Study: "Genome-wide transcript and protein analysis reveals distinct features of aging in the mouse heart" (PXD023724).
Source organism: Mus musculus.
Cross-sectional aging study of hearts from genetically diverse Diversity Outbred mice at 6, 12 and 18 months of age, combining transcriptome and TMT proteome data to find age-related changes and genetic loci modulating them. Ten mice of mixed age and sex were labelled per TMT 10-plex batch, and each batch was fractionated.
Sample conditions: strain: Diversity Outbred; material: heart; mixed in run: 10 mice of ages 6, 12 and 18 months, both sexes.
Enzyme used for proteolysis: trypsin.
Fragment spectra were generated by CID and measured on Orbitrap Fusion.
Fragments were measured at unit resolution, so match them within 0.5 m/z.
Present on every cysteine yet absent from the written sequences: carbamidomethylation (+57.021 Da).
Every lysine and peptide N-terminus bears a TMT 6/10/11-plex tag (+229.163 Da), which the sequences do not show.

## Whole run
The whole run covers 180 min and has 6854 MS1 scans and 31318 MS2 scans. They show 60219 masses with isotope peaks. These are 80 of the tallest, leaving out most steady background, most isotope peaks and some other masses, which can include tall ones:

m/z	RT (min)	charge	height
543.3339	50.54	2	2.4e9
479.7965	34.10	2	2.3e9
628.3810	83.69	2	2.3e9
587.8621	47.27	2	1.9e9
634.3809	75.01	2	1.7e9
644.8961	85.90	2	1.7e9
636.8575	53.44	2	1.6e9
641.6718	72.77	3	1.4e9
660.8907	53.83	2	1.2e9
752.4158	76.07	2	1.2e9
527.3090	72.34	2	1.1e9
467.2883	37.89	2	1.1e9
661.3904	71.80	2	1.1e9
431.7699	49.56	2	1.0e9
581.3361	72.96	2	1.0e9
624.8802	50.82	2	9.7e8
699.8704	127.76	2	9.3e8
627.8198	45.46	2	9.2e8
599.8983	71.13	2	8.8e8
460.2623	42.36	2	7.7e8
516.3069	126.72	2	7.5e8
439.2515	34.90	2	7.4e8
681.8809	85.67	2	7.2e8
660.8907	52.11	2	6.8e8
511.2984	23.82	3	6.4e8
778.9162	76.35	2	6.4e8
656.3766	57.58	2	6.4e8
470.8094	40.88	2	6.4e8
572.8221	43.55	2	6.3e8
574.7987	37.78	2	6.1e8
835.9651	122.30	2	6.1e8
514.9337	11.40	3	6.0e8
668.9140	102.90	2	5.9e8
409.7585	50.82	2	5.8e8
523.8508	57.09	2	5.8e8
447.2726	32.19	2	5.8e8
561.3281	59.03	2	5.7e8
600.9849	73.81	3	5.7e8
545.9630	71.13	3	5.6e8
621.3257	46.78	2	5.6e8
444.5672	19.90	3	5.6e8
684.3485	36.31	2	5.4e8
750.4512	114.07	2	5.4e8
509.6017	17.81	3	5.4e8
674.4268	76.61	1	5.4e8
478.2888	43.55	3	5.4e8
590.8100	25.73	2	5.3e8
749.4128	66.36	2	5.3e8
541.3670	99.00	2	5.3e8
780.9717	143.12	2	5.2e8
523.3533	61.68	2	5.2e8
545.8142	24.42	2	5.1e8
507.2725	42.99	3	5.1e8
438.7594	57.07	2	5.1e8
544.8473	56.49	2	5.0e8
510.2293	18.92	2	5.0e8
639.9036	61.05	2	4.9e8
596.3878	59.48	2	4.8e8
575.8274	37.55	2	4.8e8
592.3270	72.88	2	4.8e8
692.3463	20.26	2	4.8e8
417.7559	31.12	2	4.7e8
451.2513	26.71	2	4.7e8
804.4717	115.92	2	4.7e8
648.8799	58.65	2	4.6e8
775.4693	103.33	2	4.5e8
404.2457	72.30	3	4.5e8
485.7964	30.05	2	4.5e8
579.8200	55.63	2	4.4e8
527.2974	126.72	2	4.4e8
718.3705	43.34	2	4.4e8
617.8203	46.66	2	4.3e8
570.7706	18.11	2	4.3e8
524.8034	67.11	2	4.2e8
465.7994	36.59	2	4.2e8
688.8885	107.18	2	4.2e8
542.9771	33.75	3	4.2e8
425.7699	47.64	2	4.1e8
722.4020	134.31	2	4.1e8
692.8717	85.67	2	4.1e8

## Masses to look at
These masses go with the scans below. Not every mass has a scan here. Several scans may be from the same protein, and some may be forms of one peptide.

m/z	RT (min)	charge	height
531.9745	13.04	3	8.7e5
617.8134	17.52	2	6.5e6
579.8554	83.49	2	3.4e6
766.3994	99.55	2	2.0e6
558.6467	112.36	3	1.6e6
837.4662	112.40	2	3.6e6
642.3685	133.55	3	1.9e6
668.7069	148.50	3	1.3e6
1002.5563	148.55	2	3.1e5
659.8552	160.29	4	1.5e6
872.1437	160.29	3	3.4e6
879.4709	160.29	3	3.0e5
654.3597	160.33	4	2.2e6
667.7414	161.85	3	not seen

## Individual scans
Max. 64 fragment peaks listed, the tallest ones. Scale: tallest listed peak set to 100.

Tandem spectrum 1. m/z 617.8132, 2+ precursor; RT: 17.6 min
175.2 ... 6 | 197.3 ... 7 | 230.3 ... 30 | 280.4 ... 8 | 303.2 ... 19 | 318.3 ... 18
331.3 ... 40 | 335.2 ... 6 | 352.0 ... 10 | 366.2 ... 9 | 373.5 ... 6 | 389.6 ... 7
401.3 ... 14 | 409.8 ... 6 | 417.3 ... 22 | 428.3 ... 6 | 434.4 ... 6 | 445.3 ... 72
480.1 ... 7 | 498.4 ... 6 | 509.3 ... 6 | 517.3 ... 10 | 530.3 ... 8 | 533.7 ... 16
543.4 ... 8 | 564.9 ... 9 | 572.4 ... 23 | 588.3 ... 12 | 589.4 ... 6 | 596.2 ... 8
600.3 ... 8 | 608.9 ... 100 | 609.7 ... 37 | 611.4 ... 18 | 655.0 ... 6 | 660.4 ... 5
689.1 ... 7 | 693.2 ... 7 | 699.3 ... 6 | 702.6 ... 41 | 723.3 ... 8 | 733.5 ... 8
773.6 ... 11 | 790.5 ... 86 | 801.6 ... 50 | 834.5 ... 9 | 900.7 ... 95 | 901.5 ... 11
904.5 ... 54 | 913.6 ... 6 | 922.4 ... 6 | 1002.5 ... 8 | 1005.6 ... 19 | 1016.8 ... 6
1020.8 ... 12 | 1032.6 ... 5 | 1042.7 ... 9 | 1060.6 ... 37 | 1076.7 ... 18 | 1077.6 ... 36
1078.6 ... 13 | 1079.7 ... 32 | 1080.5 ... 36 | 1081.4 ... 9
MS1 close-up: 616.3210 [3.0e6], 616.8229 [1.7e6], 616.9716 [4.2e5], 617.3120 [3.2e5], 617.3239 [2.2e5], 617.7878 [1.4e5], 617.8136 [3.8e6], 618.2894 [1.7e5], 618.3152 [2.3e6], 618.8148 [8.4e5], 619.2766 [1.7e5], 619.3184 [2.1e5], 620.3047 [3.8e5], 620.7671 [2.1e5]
Likeliest peptide: TNPCVVCR
How sure: confident
Source protein: DnaJ homolog subfamily A member 3, mitochondrial (Dnaja3, Q99M87)
Ions assigned:
mz,ion
175.2,y_1
303.2,a_1
318.3,y_2-NH3
331.3,b_1
335.2,y_2
417.3,a_2 or y_3-NH3
428.3,b_2-NH3
434.4,y_3
445.3,b_2
608.9,precursor-H2O²⁺
702.6,b_4
773.6,a_5 or y_6-NH3
790.5,y_6
801.6,b_5
900.7,b_6
904.5,y_7
1032.6,a_7
1042.7,b_7-H2O
1060.6,b_7

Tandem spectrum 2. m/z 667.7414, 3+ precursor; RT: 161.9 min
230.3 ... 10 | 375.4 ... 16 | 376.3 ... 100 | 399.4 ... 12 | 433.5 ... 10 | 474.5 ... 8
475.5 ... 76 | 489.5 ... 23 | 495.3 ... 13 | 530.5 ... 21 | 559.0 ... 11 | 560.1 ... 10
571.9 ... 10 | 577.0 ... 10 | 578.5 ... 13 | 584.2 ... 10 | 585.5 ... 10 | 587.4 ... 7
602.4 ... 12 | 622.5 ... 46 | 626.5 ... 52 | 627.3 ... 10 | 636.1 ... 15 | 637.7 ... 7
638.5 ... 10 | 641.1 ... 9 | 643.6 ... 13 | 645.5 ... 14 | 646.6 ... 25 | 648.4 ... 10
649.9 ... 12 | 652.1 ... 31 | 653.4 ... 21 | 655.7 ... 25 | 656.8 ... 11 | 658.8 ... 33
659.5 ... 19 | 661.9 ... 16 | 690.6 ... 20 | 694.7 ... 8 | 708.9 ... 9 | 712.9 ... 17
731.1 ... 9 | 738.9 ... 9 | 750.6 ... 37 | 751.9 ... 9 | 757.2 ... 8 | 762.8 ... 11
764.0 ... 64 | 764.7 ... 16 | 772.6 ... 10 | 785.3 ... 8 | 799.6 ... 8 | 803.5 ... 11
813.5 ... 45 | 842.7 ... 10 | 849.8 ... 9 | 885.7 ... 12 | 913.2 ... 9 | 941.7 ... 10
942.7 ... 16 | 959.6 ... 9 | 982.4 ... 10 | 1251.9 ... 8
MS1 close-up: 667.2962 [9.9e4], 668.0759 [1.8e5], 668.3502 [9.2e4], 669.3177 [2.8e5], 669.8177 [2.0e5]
Likeliest peptide: QVVSELGPIVQFVK
How sure: confident
Source protein: Metaxin-2 (Mtx2, O88441)
Ions assigned:
mz,ion
376.3,y_1
475.5,y_2
530.5,y_7²⁺
559.0,y_8²⁺
577.0,b_9²⁺
622.5,y_3
626.5,b_10²⁺
643.6,b_4
661.9,precursor-H2O³⁺
690.6,b_11²⁺
750.6,y_4
764.0,b_12²⁺
772.6,b_5
813.5,b_13²⁺
849.8,y_5
885.7,b_6
942.7,b_7
1251.9,b_10

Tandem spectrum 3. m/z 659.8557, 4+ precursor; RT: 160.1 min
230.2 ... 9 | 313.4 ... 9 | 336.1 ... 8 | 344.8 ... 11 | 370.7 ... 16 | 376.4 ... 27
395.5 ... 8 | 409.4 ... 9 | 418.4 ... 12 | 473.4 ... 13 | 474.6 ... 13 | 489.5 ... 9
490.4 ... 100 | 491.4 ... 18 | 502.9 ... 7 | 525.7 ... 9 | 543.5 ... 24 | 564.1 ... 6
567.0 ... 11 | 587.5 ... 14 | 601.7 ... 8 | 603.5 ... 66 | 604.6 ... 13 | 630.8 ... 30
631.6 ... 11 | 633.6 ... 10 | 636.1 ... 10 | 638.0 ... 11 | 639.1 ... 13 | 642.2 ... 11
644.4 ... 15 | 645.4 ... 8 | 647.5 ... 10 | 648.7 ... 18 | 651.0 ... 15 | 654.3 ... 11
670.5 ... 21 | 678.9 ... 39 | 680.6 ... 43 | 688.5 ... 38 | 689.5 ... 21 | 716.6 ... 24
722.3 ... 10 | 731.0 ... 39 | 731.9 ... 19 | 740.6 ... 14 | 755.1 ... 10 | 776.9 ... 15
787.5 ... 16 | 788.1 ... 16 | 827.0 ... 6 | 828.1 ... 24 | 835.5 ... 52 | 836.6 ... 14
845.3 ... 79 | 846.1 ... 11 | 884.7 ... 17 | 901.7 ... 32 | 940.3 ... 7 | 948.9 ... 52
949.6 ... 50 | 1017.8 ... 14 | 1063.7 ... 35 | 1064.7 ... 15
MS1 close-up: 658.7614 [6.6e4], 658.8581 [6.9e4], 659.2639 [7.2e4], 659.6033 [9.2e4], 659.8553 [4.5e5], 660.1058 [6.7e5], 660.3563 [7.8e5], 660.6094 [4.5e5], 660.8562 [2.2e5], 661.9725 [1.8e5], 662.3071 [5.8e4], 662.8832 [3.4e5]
Likeliest peptide: NENTFLDLTVQQIEHLNK, carrying a sodium ion in place of a proton (+21.982 Da) at an undetermined site
How sure: probable
Source protein: UTP--glucose-1-phosphate uridylyltransferase (Ugp2, Q91ZJ5)
Ions assigned:
mz,ion
376.4,y_1
473.4,b_2 or y_2-NH3
490.4,y_2
491.4,y_2 13C
502.9,y_6²⁺
525.7,y_11³⁺
564.1,y_12³⁺
567.0,y_7²⁺
587.5,b_3
603.5,y_3
604.6,y_3 13C
670.5,b_4-H2O
680.6,y_9²⁺
688.5,b_4
689.5,b_4 13C
731.0,y_10²⁺
740.6,y_4
787.5,y_11²⁺
835.5,b_5
836.6,b_5 13C
845.3,y_12²⁺
901.7,y_13²⁺
940.3,b_14-H2O²⁺
948.9,b_14²⁺
1017.8,b_15²⁺
1063.7,b_7
1064.7,b_7 13C

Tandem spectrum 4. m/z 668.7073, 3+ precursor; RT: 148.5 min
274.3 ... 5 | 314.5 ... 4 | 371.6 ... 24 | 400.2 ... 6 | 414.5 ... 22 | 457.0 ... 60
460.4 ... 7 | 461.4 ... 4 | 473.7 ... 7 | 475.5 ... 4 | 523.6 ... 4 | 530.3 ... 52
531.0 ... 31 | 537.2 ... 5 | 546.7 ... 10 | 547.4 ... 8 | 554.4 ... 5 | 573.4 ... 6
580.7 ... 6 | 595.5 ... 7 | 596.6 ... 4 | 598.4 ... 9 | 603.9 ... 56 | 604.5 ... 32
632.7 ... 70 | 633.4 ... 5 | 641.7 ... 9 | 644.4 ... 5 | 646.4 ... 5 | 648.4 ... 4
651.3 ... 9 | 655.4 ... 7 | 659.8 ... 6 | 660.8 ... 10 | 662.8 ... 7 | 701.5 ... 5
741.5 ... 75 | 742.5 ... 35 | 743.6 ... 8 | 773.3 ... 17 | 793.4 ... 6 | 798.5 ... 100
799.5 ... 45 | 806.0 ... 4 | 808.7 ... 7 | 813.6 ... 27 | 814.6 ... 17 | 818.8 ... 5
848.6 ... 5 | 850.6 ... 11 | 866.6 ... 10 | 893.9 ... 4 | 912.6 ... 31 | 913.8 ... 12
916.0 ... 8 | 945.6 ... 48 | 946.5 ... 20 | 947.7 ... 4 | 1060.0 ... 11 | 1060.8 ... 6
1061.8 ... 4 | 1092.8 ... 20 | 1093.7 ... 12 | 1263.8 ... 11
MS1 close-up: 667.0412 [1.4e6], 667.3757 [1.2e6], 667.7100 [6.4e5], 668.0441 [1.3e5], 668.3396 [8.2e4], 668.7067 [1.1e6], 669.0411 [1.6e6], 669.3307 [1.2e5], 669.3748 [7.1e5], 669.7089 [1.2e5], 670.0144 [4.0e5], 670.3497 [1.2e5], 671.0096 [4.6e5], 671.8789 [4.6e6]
Likeliest peptide: LAPSSQVFFGPALDAVR
How sure: confident
Source protein: Endothelial cell-selective adhesion molecule (Esam, Q925F2)
Ions assigned:
mz,ion
274.3,y_2
371.6,y_7²⁺
414.5,b_2
457.0,b_7²⁺
460.4,y_4
473.7,y_9²⁺
530.3,b_8²⁺
546.7,y_10²⁺
573.4,y_5
598.4,b_4
603.9,b_9²⁺
632.7,b_10²⁺
644.4,y_6
660.8,y_12²⁺
741.5,y_7
742.5,y_7 13C
773.3,b_13²⁺
798.5,y_8
799.5,y_8 13C
813.6,b_6
814.6,b_6 13C
912.6,b_7
913.8,b_7 13C
945.6,y_9
946.5,y_9 13C
1092.8,y_10
1093.7,y_10 13C
1263.8,b_10

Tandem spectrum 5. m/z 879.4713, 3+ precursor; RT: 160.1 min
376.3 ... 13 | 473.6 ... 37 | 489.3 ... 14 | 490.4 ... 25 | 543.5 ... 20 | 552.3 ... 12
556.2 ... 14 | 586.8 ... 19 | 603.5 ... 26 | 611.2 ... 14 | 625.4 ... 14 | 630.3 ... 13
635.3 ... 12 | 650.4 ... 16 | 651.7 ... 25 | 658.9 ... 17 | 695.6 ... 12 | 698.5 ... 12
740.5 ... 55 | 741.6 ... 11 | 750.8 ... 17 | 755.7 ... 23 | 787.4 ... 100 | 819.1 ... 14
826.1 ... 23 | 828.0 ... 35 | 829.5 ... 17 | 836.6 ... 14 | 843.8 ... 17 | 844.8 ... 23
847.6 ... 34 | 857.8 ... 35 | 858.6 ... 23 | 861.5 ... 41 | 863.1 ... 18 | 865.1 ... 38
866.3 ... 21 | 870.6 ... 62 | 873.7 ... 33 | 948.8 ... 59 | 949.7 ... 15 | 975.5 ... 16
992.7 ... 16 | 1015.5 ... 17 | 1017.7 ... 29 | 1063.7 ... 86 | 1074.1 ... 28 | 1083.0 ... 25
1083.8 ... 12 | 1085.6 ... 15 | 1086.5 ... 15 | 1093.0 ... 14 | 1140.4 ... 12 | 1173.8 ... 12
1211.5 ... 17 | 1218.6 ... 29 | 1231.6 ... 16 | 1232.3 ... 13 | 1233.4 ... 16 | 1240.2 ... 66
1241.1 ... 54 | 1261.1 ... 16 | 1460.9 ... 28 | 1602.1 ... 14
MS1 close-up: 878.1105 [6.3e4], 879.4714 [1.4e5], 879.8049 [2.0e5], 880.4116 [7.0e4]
Likeliest peptide: unidentified

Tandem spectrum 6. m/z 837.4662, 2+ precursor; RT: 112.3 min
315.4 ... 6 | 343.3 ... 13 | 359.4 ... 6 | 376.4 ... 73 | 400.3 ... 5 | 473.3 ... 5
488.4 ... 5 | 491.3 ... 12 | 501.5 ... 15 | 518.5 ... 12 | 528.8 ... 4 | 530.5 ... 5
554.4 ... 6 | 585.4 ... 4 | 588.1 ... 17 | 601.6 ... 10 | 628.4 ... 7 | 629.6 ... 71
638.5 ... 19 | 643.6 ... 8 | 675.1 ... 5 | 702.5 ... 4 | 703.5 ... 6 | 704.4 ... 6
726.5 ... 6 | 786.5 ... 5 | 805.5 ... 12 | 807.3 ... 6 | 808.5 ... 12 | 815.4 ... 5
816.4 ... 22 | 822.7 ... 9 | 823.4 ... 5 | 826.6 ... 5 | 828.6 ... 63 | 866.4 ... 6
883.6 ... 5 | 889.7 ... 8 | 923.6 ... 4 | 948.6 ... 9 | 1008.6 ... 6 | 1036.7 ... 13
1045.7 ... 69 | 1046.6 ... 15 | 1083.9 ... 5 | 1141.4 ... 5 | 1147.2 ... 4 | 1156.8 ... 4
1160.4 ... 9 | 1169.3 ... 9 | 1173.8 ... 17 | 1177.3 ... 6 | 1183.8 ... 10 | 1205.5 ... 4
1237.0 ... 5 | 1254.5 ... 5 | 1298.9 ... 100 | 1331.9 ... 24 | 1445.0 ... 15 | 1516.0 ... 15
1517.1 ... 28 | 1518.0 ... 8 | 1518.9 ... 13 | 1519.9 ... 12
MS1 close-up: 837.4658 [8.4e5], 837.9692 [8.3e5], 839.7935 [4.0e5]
Likeliest peptide: LGTQPYFFN[Deamidated]K
How sure: confident
Source protein: Metaxin-2 (Mtx2, O88441)
Ions assigned:
mz,ion
315.4,a_1
343.3,b_1
359.4,y_1-NH3
376.4,y_1
400.3,b_2
491.3,y_2
501.5,b_3
601.6,a_4
629.6,b_4
638.5,y_3
726.5,b_5
828.6,precursor-H2O²⁺
889.7,b_6
948.6,y_5
1008.6,a_7
1036.7,b_7
1045.7,y_6
1046.6,y_6 13C
1156.8,y_7-NH3
1173.8,y_7
1183.8,b_8
1298.9,b_9
1331.9,y_9

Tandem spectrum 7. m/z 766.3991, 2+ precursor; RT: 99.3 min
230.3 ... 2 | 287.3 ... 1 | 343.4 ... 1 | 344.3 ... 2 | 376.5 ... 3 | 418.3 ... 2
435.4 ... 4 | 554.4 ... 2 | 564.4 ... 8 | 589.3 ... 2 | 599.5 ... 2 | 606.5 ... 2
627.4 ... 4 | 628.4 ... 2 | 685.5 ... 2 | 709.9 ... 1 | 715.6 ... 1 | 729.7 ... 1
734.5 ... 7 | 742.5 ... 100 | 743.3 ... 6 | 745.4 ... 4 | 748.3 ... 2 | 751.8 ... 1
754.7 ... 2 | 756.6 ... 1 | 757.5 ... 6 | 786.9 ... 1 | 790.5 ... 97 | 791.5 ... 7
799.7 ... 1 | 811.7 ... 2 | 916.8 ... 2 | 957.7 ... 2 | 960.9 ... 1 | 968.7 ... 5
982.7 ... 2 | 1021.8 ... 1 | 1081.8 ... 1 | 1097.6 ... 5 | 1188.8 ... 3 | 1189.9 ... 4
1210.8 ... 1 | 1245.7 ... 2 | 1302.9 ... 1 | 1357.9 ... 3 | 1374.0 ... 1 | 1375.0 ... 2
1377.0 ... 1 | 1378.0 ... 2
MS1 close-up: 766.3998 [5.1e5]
Likeliest peptide: GGPSVDPEELFR
How sure: confident
Source protein: DnaJ homolog subfamily A member 3, mitochondrial (Dnaja3, Q99M87)
Ions assigned:
mz,ion
435.4,y_3
564.4,y_4
627.4,b_5
628.4,b_5 13C
742.5,b_6
743.3,b_6 13C
757.5,precursor-H2O²⁺
790.5,y_6
791.5,y_6 13C
968.7,b_8
1097.6,b_9
1188.8,y_10
1357.9,b_11

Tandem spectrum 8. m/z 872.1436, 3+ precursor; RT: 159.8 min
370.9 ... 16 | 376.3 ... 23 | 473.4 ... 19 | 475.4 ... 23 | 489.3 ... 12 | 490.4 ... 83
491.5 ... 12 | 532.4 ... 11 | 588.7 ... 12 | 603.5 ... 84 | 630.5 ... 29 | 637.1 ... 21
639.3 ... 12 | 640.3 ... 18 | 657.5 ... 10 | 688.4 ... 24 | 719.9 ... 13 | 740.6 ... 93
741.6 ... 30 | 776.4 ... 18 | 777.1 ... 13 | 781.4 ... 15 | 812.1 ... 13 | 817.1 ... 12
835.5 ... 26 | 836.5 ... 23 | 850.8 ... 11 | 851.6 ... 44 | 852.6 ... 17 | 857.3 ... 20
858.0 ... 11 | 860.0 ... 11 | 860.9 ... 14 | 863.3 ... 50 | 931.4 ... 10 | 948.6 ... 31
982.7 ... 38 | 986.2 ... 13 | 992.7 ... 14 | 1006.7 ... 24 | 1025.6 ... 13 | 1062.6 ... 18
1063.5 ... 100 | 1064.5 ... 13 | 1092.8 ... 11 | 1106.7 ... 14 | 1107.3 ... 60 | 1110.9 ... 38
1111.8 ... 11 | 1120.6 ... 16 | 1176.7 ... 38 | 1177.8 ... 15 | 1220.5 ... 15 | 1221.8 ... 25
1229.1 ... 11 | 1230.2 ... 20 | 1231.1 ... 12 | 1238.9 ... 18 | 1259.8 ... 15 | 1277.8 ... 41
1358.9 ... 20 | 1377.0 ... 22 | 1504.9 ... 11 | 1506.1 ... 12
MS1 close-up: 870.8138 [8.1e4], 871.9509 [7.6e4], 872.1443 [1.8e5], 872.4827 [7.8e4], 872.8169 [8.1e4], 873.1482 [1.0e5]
Compared with scan 3, the neutral mass is about 21.98 Da lighter. The peaks in common include that scan's b_4, b_5, y_1, y_2, y_3 and y_4. Shifted by that mass, divided by the ion's charge: scan 3's b_15²⁺ to 1006.7, y_10²⁺ to 719.9, y_11²⁺ to 776.4.
Likeliest peptide: NENTFLDLTVQQIEHLNK
How sure: confident
Source protein: UTP--glucose-1-phosphate uridylyltransferase (Ugp2, Q91ZJ5)
Ions assigned:
mz,ion
370.9,y_4²⁺
376.3,y_1
473.4,b_2 or y_2-NH3
490.4,y_2
491.5,y_2 13C
603.5,y_3
630.5,b_9-H2O²⁺
639.3,b_9²⁺
688.4,b_4
719.9,y_10²⁺
740.6,y_4
741.6,y_4 13C
776.4,y_11²⁺
817.1,b_12²⁺
835.5,b_5
948.6,b_6
982.7,y_6
1006.7,b_15²⁺
1063.5,b_7 or b_16²⁺
1110.9,y_7
1111.8,y_7 13C
1176.7,b_8
1177.8,b_8 13C
1221.8,y_8-NH3
1238.9,y_8
1259.8,b_9-H2O
1277.8,b_9
1504.9,b_11
1506.1,b_11 13C

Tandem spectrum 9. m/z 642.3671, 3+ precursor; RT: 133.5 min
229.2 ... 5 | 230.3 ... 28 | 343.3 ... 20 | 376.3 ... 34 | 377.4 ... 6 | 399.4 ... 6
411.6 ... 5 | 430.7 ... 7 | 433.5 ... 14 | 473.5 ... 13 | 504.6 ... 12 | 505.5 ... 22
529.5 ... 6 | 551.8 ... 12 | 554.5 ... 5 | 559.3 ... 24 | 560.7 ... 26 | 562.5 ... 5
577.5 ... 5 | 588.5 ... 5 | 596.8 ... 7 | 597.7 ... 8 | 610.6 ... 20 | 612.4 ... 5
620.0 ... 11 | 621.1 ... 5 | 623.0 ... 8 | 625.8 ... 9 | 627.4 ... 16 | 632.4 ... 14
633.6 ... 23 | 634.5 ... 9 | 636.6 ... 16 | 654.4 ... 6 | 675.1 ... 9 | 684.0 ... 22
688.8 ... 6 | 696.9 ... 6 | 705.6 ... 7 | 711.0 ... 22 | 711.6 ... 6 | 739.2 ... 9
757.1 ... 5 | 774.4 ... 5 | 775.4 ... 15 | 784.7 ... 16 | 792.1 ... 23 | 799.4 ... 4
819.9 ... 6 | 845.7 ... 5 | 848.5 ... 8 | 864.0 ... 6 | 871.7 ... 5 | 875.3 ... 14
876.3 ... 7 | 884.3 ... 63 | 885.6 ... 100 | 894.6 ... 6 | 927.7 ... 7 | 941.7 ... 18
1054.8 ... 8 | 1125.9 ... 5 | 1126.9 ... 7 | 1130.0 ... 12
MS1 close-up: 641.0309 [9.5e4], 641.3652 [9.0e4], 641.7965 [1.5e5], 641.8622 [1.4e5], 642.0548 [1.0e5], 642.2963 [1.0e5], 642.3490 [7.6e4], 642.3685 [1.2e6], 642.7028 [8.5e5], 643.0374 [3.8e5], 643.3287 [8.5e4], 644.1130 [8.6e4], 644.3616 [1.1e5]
Likeliest peptide: unidentified

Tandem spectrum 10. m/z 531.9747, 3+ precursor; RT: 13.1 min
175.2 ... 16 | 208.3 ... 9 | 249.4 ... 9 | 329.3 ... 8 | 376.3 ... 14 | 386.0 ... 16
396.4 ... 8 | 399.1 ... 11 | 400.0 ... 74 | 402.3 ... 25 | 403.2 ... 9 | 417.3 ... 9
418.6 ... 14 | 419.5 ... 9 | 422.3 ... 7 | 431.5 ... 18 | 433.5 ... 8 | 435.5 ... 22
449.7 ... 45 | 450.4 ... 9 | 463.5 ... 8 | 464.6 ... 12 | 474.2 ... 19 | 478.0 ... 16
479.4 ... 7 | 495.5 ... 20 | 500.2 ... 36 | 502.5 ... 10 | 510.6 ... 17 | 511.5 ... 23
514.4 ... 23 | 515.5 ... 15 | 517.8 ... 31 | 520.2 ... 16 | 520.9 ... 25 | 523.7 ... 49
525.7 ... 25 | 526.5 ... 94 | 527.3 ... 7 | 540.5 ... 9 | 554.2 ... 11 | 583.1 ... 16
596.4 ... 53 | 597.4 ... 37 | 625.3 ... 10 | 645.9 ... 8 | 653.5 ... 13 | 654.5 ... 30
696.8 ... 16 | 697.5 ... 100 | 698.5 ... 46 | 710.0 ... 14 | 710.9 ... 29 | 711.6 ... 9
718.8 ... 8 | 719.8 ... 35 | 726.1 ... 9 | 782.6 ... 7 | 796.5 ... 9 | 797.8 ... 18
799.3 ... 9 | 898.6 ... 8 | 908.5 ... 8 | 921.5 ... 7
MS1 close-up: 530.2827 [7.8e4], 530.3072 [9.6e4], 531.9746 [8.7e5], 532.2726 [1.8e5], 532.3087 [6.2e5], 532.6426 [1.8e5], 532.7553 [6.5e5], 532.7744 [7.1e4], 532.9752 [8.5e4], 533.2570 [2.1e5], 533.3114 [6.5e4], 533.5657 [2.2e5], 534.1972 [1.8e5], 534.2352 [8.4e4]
Likeliest peptide: RGVQQVTGHGGLR
How sure: confident
Source protein: NADH dehydrogenase [ubiquinone] 1 alpha subcomplex subunit 12 (Ndufa12, Q7TMF3)
Ions assigned:
mz,ion
175.2,y_1
399.1,y_8²⁺
400.0,b_5²⁺
402.3,y_4
403.2,y_4 13C
449.7,b_6²⁺
500.2,b_7²⁺
514.4,a_3
596.4,y_6
653.5,b_4-NH3
697.5,y_7
698.5,y_7 13C
796.5,y_8

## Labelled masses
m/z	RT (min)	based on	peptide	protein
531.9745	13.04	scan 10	RGVQQVTGHGGLR	Ndufa12
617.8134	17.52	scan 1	TNPCVVCR	Dnaja3
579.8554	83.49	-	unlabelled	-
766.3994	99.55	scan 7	GGPSVDPEELFR	Dnaja3
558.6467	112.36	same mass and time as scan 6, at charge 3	LGTQPYFFN[Deamidated]K	Mtx2
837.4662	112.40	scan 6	LGTQPYFFN[Deamidated]K	Mtx2
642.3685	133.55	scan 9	unlabelled	-
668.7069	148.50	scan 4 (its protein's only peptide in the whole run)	LAPSSQVFFGPALDAVR	Esam (rests on one peptide)
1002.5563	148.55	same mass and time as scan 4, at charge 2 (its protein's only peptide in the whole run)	LAPSSQVFFGPALDAVR	Esam (rests on one peptide)
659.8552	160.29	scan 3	NENTFLDLTVQQIEHLNK plus a sodium ion in place of a proton (+21.982 Da), site not determined	Ugp2
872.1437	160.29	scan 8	NENTFLDLTVQQIEHLNK	Ugp2
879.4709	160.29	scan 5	unlabelled	-
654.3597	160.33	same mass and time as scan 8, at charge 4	NENTFLDLTVQQIEHLNK	Ugp2
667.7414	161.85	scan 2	QVVSELGPIVQFVK	Mtx2

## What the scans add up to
- Scans 1 and 7: 2 peptides of DnaJ homolog subfamily A member 3, mitochondrial (Dnaja3, Q99M87). These scans cover residues 176-187 and 286-293 of its 480 residues.
- Scans 2 and 6: 2 peptides of Metaxin-2 (Mtx2, O88441). These scans cover residues 80-93 and 197-206 of its 263 residues.